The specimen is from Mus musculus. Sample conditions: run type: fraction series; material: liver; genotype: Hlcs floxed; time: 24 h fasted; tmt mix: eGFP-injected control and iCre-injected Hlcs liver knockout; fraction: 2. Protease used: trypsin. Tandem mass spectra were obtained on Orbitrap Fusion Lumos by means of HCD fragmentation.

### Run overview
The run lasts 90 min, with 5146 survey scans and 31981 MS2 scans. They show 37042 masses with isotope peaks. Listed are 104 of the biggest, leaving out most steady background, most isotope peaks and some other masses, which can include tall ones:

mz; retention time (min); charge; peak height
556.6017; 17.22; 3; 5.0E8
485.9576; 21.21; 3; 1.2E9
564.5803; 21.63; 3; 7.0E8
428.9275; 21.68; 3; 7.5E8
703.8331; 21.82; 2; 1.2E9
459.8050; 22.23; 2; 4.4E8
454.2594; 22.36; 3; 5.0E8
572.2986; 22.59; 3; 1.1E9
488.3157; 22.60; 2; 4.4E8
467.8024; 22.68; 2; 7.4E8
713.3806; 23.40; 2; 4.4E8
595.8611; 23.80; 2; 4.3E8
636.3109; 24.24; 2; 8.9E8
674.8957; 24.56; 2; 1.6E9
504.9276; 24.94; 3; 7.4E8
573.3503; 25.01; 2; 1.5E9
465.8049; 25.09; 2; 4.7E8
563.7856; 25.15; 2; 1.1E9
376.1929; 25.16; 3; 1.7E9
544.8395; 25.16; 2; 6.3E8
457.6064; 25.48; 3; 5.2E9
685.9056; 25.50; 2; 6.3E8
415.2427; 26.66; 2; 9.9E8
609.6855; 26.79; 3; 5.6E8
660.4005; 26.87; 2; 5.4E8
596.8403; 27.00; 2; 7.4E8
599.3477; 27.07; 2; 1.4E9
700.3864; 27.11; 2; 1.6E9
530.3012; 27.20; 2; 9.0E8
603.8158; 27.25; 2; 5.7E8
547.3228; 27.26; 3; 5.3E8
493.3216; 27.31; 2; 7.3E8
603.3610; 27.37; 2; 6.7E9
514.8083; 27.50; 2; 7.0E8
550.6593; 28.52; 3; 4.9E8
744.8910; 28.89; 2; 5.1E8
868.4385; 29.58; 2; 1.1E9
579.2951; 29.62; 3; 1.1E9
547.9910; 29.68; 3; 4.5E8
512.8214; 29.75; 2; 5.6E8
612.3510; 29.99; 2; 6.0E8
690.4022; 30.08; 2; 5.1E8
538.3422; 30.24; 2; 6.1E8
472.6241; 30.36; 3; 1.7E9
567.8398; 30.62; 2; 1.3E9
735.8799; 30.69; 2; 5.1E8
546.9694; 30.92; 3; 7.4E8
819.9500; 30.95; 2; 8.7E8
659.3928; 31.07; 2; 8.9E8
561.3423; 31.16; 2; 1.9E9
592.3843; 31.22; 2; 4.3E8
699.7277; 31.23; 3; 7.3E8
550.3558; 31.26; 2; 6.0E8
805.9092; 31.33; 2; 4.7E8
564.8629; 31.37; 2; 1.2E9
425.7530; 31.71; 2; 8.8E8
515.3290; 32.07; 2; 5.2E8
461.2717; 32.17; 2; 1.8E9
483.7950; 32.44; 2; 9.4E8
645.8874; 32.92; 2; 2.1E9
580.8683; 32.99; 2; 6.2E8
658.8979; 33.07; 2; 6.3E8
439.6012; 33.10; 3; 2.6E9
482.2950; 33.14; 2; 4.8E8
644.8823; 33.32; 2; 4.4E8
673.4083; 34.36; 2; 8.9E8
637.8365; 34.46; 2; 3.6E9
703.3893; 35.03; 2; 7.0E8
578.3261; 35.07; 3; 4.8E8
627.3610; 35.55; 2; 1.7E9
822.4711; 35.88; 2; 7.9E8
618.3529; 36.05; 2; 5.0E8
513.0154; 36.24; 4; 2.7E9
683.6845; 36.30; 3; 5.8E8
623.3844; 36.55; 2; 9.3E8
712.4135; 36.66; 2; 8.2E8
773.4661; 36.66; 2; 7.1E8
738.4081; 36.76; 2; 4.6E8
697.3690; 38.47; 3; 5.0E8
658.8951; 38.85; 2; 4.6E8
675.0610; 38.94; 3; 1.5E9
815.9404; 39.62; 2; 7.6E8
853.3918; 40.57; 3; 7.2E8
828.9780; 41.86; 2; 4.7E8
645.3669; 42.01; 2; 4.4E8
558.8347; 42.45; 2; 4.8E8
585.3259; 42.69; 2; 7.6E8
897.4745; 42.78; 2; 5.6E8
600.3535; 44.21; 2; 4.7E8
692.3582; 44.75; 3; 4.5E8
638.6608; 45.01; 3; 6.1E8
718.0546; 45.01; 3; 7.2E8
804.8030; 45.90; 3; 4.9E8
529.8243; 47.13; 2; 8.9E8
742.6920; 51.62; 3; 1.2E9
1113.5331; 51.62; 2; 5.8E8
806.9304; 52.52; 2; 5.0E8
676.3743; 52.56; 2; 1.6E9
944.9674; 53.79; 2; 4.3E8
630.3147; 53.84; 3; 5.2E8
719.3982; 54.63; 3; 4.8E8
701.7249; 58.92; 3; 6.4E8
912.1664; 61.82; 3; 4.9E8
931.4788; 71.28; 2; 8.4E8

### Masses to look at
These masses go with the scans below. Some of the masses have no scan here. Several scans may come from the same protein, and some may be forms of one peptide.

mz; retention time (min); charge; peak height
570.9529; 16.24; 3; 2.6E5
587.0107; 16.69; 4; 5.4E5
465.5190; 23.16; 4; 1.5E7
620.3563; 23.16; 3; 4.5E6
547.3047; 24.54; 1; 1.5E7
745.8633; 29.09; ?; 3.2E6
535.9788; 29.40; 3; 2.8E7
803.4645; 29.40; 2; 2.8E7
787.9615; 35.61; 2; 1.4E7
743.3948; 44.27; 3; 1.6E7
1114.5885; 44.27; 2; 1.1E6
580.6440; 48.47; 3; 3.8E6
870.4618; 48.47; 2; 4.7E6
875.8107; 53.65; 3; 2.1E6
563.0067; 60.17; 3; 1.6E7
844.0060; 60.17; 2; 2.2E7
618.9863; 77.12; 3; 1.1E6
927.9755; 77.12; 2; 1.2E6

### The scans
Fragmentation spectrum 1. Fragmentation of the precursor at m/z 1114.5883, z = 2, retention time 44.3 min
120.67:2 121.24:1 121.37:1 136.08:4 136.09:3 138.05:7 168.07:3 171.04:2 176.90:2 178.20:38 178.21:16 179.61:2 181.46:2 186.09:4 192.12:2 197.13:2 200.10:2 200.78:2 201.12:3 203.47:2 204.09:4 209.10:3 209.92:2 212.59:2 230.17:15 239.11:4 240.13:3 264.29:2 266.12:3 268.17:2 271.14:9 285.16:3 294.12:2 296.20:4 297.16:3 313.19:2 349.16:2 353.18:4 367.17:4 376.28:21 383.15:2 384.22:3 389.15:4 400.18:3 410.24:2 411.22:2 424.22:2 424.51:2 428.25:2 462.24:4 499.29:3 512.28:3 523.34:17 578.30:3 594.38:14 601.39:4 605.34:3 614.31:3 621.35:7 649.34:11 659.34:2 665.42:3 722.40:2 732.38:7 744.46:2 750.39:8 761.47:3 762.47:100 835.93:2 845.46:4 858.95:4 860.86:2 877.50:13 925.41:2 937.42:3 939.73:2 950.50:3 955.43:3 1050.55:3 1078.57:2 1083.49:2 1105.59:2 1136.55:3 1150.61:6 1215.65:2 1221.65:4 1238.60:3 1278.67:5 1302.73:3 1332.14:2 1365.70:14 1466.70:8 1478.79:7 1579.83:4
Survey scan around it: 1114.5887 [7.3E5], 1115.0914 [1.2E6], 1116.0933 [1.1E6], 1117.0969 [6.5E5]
Peaks accounted for:
376.28: y1
523.34: y2
594.38: y3
665.42: y4
762.47: y5
877.50: y6
1150.61: y8
1221.65: y9
1278.67: y10
1365.70: y11
1478.79: y12
1579.83: y13
858.95: y14(2+)
271.14: b3
384.22: b4
512.28: b6
649.34: b7
750.39: b8
950.50: b10
1078.57: b12
1238.60: b13
1466.70: b15
424.22: b5-NH3
732.38: b8-H2O
845.46: b9-H2O
621.35: a7
722.40: a8
1105.59: prec-H2O(2+)
200.10: internal AQ
201.12: internal LS
209.10: internal AH
239.11: internal HT
240.13: internal PAA
266.12: internal GAH
313.19: internal AQI
367.17: internal GAHT
389.15: internal C[+57.0215]LD
230.17: intact tag
Interpretation: AAQIGAHTLSGAC[+57.0215]LDPAAFK[+229.1629] (very high, 99%)
Source protein: Electron transfer flavoprotein-ubiquinone oxidoreductase, mitochondrial (Etfdh, Q921G7)

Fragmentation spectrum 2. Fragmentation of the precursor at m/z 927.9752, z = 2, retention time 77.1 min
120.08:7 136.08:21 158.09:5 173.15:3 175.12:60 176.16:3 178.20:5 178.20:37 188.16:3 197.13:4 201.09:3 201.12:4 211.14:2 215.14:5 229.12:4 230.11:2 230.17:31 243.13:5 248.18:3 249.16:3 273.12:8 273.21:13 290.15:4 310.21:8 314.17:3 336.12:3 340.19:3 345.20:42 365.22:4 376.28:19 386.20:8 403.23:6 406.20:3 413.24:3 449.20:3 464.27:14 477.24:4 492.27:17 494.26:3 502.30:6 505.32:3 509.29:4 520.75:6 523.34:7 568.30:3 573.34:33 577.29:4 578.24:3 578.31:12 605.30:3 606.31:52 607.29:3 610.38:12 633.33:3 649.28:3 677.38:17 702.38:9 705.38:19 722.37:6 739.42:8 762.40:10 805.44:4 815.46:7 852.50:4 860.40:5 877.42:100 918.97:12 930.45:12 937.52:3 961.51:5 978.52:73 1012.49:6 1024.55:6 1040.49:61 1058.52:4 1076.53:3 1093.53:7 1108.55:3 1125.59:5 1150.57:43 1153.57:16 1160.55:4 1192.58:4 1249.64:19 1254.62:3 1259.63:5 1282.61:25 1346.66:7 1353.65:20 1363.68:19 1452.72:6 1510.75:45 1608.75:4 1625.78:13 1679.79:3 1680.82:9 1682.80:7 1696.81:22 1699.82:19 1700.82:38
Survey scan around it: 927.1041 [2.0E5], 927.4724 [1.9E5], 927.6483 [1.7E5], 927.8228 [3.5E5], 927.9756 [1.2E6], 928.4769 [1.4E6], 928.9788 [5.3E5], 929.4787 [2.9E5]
Peaks accounted for:
175.12: y1
290.15: y2
403.23: y3
502.30: y4
573.34: y5
702.38: y6
815.46: y7
978.52: y8
1150.57: y10
1249.64: y11
1363.68: y12
1510.75: y13
345.20: b1
492.27: b2
606.31: b3
705.38: b4
762.40: b5
877.42: b6
1040.49: b7
1153.57: b8
1282.61: b9
1353.65: b10
1452.72: b11
1680.82: b13
158.09: y1-NH3
273.12: y2-NH3
386.20: y3-NH3
961.51: y8-NH3
1076.53: y9-NH3
1346.66: y12-NH3
860.40: b6-NH3
464.27: a2
578.31: a3
677.38: a4
1012.49: a7
1254.62: a9
918.97: prec-H2O(2+)
201.09: internal EA
201.12: internal LD-CO
215.14: internal IE-CO
229.12: internal LD
243.13: internal IE
314.17: internal IEA
336.12: internal GDY
406.20: internal YIE
413.24: internal IEAV
449.20: internal GDYI
477.24: internal YIEA
120.08: F immonium
136.08: Y immonium
230.17: intact tag
Interpretation: [+229.1629]-DFNVGDYIEAVLDR (very high, 99%)
Source protein: Glycogen phosphorylase, brain form (Pygb, Q8CI94)

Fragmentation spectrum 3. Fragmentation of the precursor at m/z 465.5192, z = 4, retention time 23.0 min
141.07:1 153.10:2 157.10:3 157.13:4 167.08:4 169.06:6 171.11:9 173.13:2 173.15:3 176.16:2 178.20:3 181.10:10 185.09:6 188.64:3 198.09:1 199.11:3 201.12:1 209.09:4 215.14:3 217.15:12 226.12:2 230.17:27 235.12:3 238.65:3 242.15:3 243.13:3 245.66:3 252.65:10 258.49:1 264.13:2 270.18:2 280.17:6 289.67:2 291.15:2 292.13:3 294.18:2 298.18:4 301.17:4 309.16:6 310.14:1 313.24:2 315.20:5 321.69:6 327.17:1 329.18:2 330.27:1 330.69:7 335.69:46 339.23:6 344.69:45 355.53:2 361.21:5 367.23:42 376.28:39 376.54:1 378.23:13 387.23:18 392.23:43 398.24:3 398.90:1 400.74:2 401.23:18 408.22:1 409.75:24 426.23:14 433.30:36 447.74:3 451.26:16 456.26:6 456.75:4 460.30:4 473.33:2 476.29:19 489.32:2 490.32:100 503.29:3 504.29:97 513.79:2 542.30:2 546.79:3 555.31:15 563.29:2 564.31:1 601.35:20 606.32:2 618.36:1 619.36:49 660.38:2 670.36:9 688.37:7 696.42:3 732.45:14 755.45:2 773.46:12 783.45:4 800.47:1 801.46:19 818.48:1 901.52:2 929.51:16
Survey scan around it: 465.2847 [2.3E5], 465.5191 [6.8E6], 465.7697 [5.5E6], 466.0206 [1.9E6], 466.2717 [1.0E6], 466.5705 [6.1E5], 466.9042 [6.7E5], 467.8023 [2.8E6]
Peaks accounted for:
376.28: y1
188.64: y1(2+)
433.30: y2
217.15: y2(2+)
490.32: y3
245.66: y3(2+)
619.36: y4
732.45: y5
367.23: b1
504.29: b2
252.65: b2(2+)
301.17: b3(2+)
688.37: b4
344.69: b4(2+)
801.46: b5
401.23: b5(2+)
929.51: b6
513.79: b7(2+)
564.31: b8(2+)
376.54: b8(3+)
601.35: y4-H2O
670.36: b4-H2O
335.69: b4-H2O(2+)
783.45: b5-H2O
392.23: b5-H2O(2+)
456.26: b6-H2O(2+)
456.75: b6-NH3(2+)
555.31: b8-H2O(2+)
339.23: a1
476.29: a2
660.38: a4
773.46: a5
901.52: a6
157.10: internal PS-CO
167.08: internal PS-H2O
171.11: internal PT-CO
173.13: internal SI-CO
181.10: internal PT-H2O
185.09: internal PS
199.11: internal PT
201.12: internal SI
215.14: internal TL
226.12: internal QP
235.12: internal HP
242.15: internal IQ
243.13: internal LE
280.17: internal PSI-H2O
298.18: internal PSI
309.16: internal QPT-H2O
327.17: internal QPT
329.18: internal SIQ
426.23: internal PSIQ
230.17: intact tag
Interpretation: [+229.1629]-HHPSIQPTLEGGK[+229.1629] (very high, 99%)
Source protein: Electron transfer flavoprotein-ubiquinone oxidoreductase, mitochondrial (Etfdh, Q921G7)

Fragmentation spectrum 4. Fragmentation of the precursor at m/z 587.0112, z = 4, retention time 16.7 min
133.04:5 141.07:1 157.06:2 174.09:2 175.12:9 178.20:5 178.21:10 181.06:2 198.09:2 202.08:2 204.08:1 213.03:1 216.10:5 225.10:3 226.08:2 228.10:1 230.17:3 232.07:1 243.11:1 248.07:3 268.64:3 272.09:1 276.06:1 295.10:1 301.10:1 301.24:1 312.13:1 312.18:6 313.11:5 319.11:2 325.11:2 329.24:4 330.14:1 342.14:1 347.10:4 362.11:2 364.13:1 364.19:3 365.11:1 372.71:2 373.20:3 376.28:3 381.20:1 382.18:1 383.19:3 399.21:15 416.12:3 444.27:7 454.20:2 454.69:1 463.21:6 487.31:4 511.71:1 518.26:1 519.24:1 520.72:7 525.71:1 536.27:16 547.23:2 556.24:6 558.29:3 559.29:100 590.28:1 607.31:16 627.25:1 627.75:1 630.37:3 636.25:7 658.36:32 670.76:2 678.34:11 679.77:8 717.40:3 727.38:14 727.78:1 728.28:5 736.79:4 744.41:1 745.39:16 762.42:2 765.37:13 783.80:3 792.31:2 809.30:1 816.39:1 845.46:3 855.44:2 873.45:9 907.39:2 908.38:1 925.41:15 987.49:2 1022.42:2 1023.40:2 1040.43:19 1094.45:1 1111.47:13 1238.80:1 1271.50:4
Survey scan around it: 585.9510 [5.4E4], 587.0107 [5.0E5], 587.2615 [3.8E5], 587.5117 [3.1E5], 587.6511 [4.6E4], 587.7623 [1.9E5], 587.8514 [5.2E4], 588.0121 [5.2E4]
Peaks accounted for:
175.12: y1
312.18: y2
399.21: y3
536.27: y4
268.64: y4(2+)
607.31: y5
678.34: y6
765.37: y7
383.19: y7(2+)
925.41: y8
463.21: y8(2+)
1040.43: y9
520.72: y9(2+)
1111.47: y10
556.24: y10(2+)
1271.50: y11
636.25: y11(2+)
679.77: y12(2+)
736.79: y13(2+)
329.24: b1
444.27: b2
559.29: b3
658.36: b4
745.39: b5
873.45: b6
987.49: b7
381.20: y3-H2O
382.18: y3-NH3
518.26: y4-H2O
519.24: y4-NH3
590.28: y5-NH3
907.39: y8-H2O
908.38: y8-NH3
454.20: y8-H2O(2+)
454.69: y8-NH3(2+)
1022.42: y9-H2O
1023.40: y9-NH3
511.71: y9-H2O(2+)
1094.45: y10-NH3
547.23: y10-H2O(2+)
627.25: y11-H2O(2+)
627.75: y11-NH3(2+)
670.76: y12-H2O(2+)
727.78: y13-H2O(2+)
728.28: y13-NH3(2+)
792.31: y14-NH3(2+)
727.38: b5-H2O
855.44: b6-H2O
301.24: a1
630.37: a4
717.40: a5
845.46: a6
174.09: internal NS-CO
198.09: internal SQ-H2O
202.08: internal NS
204.08: internal C[+57.0215]A-CO
216.10: internal SQ
225.10: internal HS
232.07: internal C[+57.0215]A
243.11: internal QN
248.07: internal SC[+57.0215]
276.06: internal DC[+57.0215]
301.10: internal SC[+57.0215]A-H2O
312.13: internal SQN-H2O
319.11: internal SC[+57.0215]A
330.14: internal SQN
347.10: internal C[+57.0215]AD
362.11: internal NSC[+57.0215]
133.04: C(cam) immonium
230.17: intact tag
Interpretation: [+229.1629]-VDDVSQNSC[+57.0215]ADC[+57.0215]SAAHSHR (very high, 99%)
Source protein: Tyrosine-protein phosphatase non-receptor type 12 (Ptpn12, P35831)

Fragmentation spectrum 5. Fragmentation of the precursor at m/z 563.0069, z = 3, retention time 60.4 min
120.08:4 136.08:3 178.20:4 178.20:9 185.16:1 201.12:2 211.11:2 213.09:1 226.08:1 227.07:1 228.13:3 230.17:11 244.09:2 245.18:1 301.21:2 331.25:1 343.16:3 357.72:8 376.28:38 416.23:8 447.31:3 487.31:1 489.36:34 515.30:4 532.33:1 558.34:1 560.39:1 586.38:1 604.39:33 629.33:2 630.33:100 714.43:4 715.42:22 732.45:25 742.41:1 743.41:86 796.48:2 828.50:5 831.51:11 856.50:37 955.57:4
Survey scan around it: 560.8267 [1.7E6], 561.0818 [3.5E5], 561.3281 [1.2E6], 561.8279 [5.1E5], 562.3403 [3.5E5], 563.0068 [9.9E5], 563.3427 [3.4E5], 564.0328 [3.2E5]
Peaks accounted for:
376.28: y1
489.36: y2
245.18: y2(2+)
604.39: y3
732.45: y4
831.51: y5
301.21: b1
416.23: b2
515.30: b3
630.33: b4
743.41: b5
856.50: b6
955.57: b7
586.38: y3-H2O
714.43: y4-H2O
715.42: y4-NH3
357.72: y4-H2O(2+)
487.31: a3
828.50: a6
228.13: internal VQ
244.09: internal QD
343.16: internal VQD
230.17: intact tag
Interpretation: [+229.1629]-ADVDLIVQDLK[+229.1629] (very high, 99%)
Source protein: Selenocysteine lyase (Scly, Q9JLI6)

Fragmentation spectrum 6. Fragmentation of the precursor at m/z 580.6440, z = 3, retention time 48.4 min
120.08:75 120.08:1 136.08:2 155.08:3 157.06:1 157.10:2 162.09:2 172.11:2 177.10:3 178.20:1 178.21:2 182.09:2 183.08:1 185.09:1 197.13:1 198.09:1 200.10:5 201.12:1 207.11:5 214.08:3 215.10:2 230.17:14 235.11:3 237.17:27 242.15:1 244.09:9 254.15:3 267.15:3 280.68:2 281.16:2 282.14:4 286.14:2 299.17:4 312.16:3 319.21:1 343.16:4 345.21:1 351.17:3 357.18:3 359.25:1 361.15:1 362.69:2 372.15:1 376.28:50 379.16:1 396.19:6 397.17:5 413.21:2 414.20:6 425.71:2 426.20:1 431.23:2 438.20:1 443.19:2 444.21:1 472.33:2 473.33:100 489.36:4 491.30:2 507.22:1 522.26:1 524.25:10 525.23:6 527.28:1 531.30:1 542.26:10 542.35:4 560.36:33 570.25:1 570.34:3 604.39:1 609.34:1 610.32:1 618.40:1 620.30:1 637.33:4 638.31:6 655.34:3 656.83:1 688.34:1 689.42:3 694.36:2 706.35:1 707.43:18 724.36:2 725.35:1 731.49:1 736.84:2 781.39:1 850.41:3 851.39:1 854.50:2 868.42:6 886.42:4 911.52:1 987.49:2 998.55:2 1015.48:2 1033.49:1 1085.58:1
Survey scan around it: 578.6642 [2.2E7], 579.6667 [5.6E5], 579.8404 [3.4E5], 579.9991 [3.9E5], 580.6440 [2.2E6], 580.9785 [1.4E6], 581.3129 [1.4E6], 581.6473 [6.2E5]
Peaks accounted for:
376.28: y1
473.33: y2
237.17: y2(2+)
560.36: y3
280.68: y3(2+)
707.43: y4
854.50: y5
911.52: y6
998.55: y7
1085.58: y8
200.10: b2
299.17: b3
414.20: b4
542.26: b5
655.34: b6
886.42: b9
1033.49: b10
359.25: y1-NH3
542.35: y3-H2O
689.42: y4-H2O
345.21: y4-H2O(2+)
182.09: b2-H2O
183.08: b2-NH3
281.16: b3-H2O
282.14: b3-NH3
396.19: b4-H2O
397.17: b4-NH3
524.25: b5-H2O
525.23: b5-NH3
637.33: b6-H2O
638.31: b6-NH3
724.36: b7-H2O
725.35: b7-NH3
868.42: b9-H2O
1015.48: b10-H2O
172.11: a2
157.10: internal SP-CO
185.09: internal SP
201.12: internal IS
207.11: internal FS-CO
215.10: internal VD
235.11: internal FS
242.15: internal QI
244.09: internal DQ
286.14: internal AVD
343.16: internal VDQ
357.18: internal DQI
379.16: internal SSGF
444.21: internal DQIS
120.08: F immonium
230.17: intact tag
Interpretation: QAVDQISSGFFSPK[+229.1629] (very high, 99%)
Source protein: Glycogen phosphorylase, brain form (Pygb, Q8CI94)

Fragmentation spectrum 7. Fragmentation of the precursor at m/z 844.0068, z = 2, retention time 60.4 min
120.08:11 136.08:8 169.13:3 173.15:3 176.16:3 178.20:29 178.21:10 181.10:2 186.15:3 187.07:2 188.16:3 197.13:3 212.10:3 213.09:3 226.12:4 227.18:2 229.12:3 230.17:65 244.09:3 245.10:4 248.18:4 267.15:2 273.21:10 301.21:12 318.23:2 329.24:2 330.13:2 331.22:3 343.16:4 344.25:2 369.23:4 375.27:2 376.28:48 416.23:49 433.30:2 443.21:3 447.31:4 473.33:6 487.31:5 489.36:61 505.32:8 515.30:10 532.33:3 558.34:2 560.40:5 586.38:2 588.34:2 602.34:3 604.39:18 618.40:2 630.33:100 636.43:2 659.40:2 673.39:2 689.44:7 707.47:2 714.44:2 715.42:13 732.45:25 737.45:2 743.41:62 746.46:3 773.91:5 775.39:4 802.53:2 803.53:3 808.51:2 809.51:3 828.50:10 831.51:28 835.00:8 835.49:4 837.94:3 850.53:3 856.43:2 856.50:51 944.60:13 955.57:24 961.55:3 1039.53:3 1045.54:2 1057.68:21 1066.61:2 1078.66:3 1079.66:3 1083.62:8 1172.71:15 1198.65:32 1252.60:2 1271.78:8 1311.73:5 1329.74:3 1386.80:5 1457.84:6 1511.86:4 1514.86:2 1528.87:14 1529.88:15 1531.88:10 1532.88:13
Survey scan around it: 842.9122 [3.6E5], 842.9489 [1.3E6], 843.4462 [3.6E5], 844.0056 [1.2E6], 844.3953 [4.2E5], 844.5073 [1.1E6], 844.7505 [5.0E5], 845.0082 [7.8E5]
The same neutral mass as scan 5, in a different charge state and at about the same time. The peaks in common include scan 5's b5, b6, b7, y1, y2, y3, y4 and y5.
Peaks accounted for:
376.28: y1
489.36: y2
604.39: y3
732.45: y4
831.51: y5
944.60: y6
1057.68: y7
1172.71: y8
1271.78: y9
1386.80: y10
301.21: b1
416.23: b2
515.30: b3
630.33: b4
743.41: b5
856.50: b6
955.57: b7
1083.62: b8
1198.65: b9
1311.73: b10
586.38: y3-H2O
714.44: y4-H2O
715.42: y4-NH3
273.21: a1
487.31: a3
602.34: a4
828.50: a6
835.00: prec-H2O(2+)
835.49: prec-NH3(2+)
227.18: internal LI
229.12: internal DL
244.09: internal QD
330.13: internal DVD
343.16: internal VQD
443.21: internal DVDL
230.17: intact tag
Interpretation: [+229.1629]-ADVDLIVQDLK[+229.1629] (very high, 99%)
Source protein: Selenocysteine lyase (Scly, Q9JLI6)

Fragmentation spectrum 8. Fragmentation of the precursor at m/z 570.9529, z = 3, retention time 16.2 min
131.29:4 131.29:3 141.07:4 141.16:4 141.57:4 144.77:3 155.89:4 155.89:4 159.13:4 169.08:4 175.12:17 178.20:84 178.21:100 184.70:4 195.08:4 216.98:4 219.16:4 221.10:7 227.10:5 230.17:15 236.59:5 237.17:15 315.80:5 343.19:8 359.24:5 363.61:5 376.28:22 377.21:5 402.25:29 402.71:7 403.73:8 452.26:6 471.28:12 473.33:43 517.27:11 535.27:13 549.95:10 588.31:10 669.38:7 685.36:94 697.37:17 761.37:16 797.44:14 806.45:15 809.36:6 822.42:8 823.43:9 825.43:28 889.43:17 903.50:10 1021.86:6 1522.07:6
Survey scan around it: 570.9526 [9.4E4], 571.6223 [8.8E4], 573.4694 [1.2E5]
Peaks accounted for:
175.12: y1
402.25: y3
517.27: y4
588.31: y5
685.36: y6
343.19: y6(2+)
822.42: y7
377.21: b1
535.27: b3
761.37: b5
889.43: b6
402.71: y7-H2O(2+)
471.28: b3-CH4SO
697.37: b5-CH4SO
825.43: b6-CH4SO
230.17: intact tag
Interpretation: [+229.1629]-M[+15.9949]ASPEQHPADLNR (very high, 99%)
Source protein: Tyrosine-protein phosphatase non-receptor type 12 (Ptpn12, P35831)

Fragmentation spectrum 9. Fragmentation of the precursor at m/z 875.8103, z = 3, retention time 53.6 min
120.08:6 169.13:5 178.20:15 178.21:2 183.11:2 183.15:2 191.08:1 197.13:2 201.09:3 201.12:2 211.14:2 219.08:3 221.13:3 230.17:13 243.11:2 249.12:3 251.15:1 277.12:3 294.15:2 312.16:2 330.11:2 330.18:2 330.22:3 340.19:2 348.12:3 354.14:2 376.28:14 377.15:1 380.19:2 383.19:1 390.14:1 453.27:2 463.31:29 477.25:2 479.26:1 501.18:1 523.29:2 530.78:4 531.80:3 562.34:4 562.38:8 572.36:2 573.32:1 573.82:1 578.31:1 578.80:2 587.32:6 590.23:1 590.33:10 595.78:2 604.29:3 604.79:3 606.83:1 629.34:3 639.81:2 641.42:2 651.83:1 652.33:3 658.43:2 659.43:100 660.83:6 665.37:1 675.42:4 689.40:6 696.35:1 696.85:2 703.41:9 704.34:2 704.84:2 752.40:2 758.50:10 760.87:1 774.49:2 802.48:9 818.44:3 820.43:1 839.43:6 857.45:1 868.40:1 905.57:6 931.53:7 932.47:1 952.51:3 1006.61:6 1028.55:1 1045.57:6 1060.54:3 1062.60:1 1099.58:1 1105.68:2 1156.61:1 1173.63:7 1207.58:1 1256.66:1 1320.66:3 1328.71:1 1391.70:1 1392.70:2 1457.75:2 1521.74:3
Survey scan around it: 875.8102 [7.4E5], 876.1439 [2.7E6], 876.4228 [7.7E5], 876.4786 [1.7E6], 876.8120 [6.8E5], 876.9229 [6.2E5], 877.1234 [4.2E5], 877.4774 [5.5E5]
Peaks accounted for:
376.28: y1
463.31: y2
562.38: y3
659.43: y4
330.22: y4(2+)
758.50: y5
905.57: y6
1006.61: y7
1105.68: y8
1256.66: y20(2+)
211.14: b2
453.27: b4
590.33: b5
703.41: b6
802.48: b7
931.53: b8
1045.57: b9
523.29: b9(2+)
1173.63: b10
587.32: b10(2+)
1320.66: b11
660.83: b11(2+)
1391.70: b12
696.35: b12(2+)
760.87: b13(2+)
641.42: y4-H2O
1028.55: b9-NH3
1156.61: b10-NH3
578.31: b10-H2O(2+)
578.80: b10-NH3(2+)
651.83: b11-H2O(2+)
652.33: b11-NH3(2+)
183.15: a2
562.34: a5
675.42: a6
774.49: a7
169.13: internal VP-CO
183.11: internal VT-H2O
191.08: internal M[+15.9949]A-CO
197.13: internal VP
201.09: internal AE
201.12: internal VT
219.08: internal M[+15.9949]A
221.13: internal TF-CO
243.11: internal NQ
249.12: internal TF
251.15: internal HL
330.11: internal M[+15.9949]AE-H2O
340.19: internal PLE
348.12: internal M[+15.9949]AE
380.19: internal LEH
390.14: internal NQM[+15.9949]
477.25: internal PLEH
479.26: internal EHLV
689.40: internal PLEHLV
120.08: F immonium
230.17: intact tag
696.85: b12(2+) 13C
1392.70: b12 13C
Interpretation: LPLEHLVENQM[+15.9949]AEVTFVPVSK[+229.1629] (very high, 99%)
Source protein: Selenocysteine lyase (Scly, Q9JLI6)

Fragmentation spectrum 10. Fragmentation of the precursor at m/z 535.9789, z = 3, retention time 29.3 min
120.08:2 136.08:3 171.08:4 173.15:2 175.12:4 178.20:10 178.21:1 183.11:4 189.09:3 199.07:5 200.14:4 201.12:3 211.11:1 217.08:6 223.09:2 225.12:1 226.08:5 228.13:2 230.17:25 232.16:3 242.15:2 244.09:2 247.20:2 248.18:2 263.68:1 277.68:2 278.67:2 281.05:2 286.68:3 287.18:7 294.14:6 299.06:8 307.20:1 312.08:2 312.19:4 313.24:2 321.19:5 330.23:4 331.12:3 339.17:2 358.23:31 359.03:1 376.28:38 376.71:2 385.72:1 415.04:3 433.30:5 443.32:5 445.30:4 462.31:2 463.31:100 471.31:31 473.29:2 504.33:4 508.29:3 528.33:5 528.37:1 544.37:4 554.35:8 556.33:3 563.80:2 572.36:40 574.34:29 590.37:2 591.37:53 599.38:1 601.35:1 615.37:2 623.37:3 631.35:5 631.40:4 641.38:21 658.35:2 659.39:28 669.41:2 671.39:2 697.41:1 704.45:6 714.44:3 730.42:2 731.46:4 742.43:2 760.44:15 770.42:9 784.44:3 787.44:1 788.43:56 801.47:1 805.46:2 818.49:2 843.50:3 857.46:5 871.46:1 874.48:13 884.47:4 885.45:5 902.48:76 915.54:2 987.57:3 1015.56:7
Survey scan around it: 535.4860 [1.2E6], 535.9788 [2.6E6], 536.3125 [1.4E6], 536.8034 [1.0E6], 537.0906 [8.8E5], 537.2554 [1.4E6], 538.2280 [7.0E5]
Peaks accounted for:
376.28: y1
463.31: y2
232.16: y2(2+)
591.37: y3
704.45: y4
818.49: y5
358.23: b1
471.31: b2
572.36: b3
659.39: b4
788.43: b5
902.48: b6
1015.56: b7
445.30: y2-H2O
574.34: y3-NH3
287.18: y3-H2O(2+)
801.47: y5-NH3
554.35: b3-H2O
641.38: b4-H2O
770.42: b5-H2O
884.47: b6-H2O
885.45: b6-NH3
330.23: a1
443.32: a2
544.37: a3
631.40: a4
760.44: a5
874.48: a6
987.57: a7
171.08: internal TS-H2O
189.09: internal TS
199.07: internal SE-H2O
200.14: internal NL-CO
217.08: internal SE
226.08: internal EN-H2O
228.13: internal NL
242.15: internal LQ
244.09: internal EN
331.12: internal SEN
230.17: intact tag
Interpretation: [+229.1629]-QLTSENLQSK[+229.1629] (very high, 99%)
Source protein: Electron transfer flavoprotein-ubiquinone oxidoreductase, mitochondrial (Etfdh, Q921G7)

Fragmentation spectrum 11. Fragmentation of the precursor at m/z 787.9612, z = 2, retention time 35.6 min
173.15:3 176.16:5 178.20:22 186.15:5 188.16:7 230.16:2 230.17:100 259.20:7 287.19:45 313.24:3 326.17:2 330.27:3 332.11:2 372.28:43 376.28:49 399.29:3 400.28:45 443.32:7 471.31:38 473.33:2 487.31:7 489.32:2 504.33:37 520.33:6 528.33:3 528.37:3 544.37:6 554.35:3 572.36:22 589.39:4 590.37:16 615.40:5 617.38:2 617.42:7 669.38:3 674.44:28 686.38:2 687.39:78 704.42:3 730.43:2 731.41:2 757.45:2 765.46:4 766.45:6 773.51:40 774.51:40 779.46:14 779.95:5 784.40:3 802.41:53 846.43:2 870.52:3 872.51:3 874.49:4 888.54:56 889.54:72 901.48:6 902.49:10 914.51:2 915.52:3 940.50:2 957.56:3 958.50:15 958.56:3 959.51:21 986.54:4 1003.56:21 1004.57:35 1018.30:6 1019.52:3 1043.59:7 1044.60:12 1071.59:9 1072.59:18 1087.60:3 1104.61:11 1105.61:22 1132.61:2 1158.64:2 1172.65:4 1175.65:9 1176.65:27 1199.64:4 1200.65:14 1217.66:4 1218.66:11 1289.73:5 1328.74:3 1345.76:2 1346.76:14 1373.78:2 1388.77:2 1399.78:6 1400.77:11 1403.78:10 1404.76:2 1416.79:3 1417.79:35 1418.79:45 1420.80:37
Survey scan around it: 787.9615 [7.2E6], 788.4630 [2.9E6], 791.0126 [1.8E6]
Peaks accounted for:
376.28: y1
504.33: y2
617.42: y3
674.44: y4
773.51: y5
888.54: y6
1003.56: y7
1104.61: y8
1175.65: y9
287.19: b1
400.28: b2
471.31: b3
572.36: b4
687.39: b5
802.41: b6
901.48: b7
958.50: b8
1071.59: b9
1199.64: b10
487.31: y2-NH3
870.52: y6-H2O
986.54: y7-NH3
554.35: b4-H2O
669.38: b5-H2O
784.40: b6-H2O
940.50: b8-H2O
259.20: a1
372.28: a2
443.32: a3
544.37: a4
1043.59: a9
332.11: internal TN[+0.9840]D
230.17: intact tag
774.51: y5 13C
Interpretation: [+229.1629]-GIATN[+0.9840]DVGIQK[+229.1629] (very high, 99%)
Source protein: Electron transfer flavoprotein-ubiquinone oxidoreductase, mitochondrial (Etfdh, Q921G7)

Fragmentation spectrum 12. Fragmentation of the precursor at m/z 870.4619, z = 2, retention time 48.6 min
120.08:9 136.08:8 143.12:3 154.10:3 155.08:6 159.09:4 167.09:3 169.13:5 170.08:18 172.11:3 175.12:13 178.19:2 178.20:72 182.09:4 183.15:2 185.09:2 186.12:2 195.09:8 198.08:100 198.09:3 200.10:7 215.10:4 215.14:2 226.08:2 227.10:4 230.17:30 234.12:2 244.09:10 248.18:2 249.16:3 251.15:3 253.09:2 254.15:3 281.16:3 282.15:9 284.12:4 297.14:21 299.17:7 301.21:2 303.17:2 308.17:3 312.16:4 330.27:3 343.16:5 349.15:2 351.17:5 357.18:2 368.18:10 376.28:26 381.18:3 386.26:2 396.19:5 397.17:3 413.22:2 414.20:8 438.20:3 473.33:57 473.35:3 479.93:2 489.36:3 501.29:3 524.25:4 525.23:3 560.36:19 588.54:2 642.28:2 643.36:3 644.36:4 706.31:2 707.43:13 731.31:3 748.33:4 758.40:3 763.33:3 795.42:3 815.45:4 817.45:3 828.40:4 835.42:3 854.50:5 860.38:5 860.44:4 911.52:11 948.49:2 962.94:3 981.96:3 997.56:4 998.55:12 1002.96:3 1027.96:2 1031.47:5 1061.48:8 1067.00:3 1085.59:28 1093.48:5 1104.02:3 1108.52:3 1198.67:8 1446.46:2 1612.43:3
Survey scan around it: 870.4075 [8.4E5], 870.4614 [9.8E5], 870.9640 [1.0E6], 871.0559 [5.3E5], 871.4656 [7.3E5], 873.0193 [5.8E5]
The same neutral mass as scan 6, at another charge and at about the same time. Recurring here: scan 6's y1, y2, y3, y4, y5, y6, y7 and y8.
Peaks accounted for:
376.28: y1
473.33: y2
560.36: y3
707.43: y4
854.50: y5
911.52: y6
998.55: y7
1085.59: y8
1198.67: y9
200.10: b2
299.17: b3
414.20: b4
182.09: b2-H2O
281.16: b3-H2O
282.15: b3-NH3
396.19: b4-H2O
397.17: b4-NH3
524.25: b5-H2O
525.23: b5-NH3
172.11: a2
343.16: internal VDQ
357.18: internal DQI
120.08: F immonium
230.17: intact tag
Interpretation: QAVDQISSGFFSPK[+229.1629] (very high, 99%)
Source protein: Glycogen phosphorylase, brain form (Pygb, Q8CI94)

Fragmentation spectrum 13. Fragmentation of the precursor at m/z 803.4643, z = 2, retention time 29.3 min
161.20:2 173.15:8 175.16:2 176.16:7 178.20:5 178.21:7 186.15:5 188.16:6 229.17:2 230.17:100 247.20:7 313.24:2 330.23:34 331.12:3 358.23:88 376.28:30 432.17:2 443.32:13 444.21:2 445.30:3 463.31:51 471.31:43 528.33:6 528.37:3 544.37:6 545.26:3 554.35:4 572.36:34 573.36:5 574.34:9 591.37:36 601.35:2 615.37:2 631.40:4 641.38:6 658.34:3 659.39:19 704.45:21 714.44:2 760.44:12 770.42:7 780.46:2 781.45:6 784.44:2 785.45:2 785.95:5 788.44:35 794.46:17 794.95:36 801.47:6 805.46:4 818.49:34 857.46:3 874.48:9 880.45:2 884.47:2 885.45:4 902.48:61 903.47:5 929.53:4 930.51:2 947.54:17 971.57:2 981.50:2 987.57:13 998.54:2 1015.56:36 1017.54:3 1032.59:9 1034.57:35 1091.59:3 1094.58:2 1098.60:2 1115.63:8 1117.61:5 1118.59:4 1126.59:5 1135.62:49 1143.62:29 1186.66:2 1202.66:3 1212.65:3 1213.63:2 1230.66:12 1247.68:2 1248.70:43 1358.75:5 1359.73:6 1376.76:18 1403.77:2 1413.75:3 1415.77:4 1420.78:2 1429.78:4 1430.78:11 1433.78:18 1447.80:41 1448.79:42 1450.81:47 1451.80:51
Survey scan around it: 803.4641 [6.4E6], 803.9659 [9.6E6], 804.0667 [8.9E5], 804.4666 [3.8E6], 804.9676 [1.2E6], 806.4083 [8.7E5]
Same neutral mass as scan 10, in a different charge state and at about the same time. The peaks in common include scan 10's b5, b6, b7, y1, y2, y3, y4 and y5.
Peaks accounted for:
376.28: y1
463.31: y2
591.37: y3
704.45: y4
818.49: y5
947.54: y6
1034.57: y7
1135.62: y8
1248.70: y9
358.23: b1
471.31: b2
572.36: b3
659.39: b4
788.44: b5
902.48: b6
1015.56: b7
1143.62: b8
1230.66: b9
445.30: y2-H2O
573.36: y3-H2O
574.34: y3-NH3
801.47: y5-NH3
929.53: y6-H2O
930.51: y6-NH3
1017.54: y7-NH3
1117.61: y8-H2O
1118.59: y8-NH3
554.35: b3-H2O
641.38: b4-H2O
770.42: b5-H2O
884.47: b6-H2O
885.45: b6-NH3
998.54: b7-NH3
1126.59: b8-NH3
1212.65: b9-H2O
1213.63: b9-NH3
330.23: a1
443.32: a2
544.37: a3
631.40: a4
760.44: a5
874.48: a6
987.57: a7
1115.63: a8
1202.66: a9
794.46: prec-H2O(2+)
794.95: prec-NH3(2+)
331.12: internal SEN
432.17: internal TSEN
444.21: internal SENL
230.17: intact tag
Interpretation: [+229.1629]-QLTSENLQSK[+229.1629] (very high, 99%)
Source protein: Electron transfer flavoprotein-ubiquinone oxidoreductase, mitochondrial (Etfdh, Q921G7)

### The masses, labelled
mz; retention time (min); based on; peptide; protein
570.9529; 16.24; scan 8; [+229.1629]-M[+15.9949]ASPEQHPADLNR; Ptpn12
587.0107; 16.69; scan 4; [+229.1629]-VDDVSQNSC[+57.0215]ADC[+57.0215]SAAHSHR; Ptpn12
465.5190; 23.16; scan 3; [+229.1629]-HHPSIQPTLEGGK[+229.1629]; Etfdh
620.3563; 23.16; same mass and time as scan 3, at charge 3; [+229.1629]-HHPSIQPTLEGGK[+229.1629]; Etfdh
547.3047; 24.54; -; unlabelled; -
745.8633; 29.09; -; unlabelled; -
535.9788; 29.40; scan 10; [+229.1629]-QLTSENLQSK[+229.1629]; Etfdh
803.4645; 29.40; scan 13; [+229.1629]-QLTSENLQSK[+229.1629]; Etfdh
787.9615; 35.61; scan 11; [+229.1629]-GIATN[+0.9840]DVGIQK[+229.1629]; Etfdh
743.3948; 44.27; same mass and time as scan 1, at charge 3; AAQIGAHTLSGAC[+57.0215]LDPAAFK[+229.1629]; Etfdh
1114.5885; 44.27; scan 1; AAQIGAHTLSGAC[+57.0215]LDPAAFK[+229.1629]; Etfdh
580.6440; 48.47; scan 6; QAVDQISSGFFSPK[+229.1629]; Pygb
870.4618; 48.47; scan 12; QAVDQISSGFFSPK[+229.1629]; Pygb
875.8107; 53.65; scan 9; LPLEHLVENQM[+15.9949]AEVTFVPVSK[+229.1629]; Scly
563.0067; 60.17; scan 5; [+229.1629]-ADVDLIVQDLK[+229.1629]; Scly
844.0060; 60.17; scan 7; [+229.1629]-ADVDLIVQDLK[+229.1629]; Scly
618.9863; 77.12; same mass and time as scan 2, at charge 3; [+229.1629]-DFNVGDYIEAVLDR; Pygb
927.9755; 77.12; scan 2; [+229.1629]-DFNVGDYIEAVLDR; Pygb

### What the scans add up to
- Scans 1, 3, 10, 11 and 13: 4 peptides of Electron transfer flavoprotein-ubiquinone oxidoreductase, mitochondrial (Etfdh, Q921G7). These scans cover residues 105-124, 212-222, 344-356 and 416-425 of its 616 residues.
- Scans 2, 6 and 12: 2 peptides of Glycogen phosphorylase, brain form (Pygb, Q8CI94). These scans cover residues 257-270 and 741-754 of its 843 residues.
- Scans 4 and 8: 2 peptides of Tyrosine-protein phosphatase non-receptor type 12 (Ptpn12, P35831). These scans cover residues 394-406 and 487-505 of its 775 residues.
- Scans 5, 7 and 9: 2 peptides of Selenocysteine lyase (Scly, Q9JLI6). These scans cover residues 138-158 and 412-422 of its 432 residues.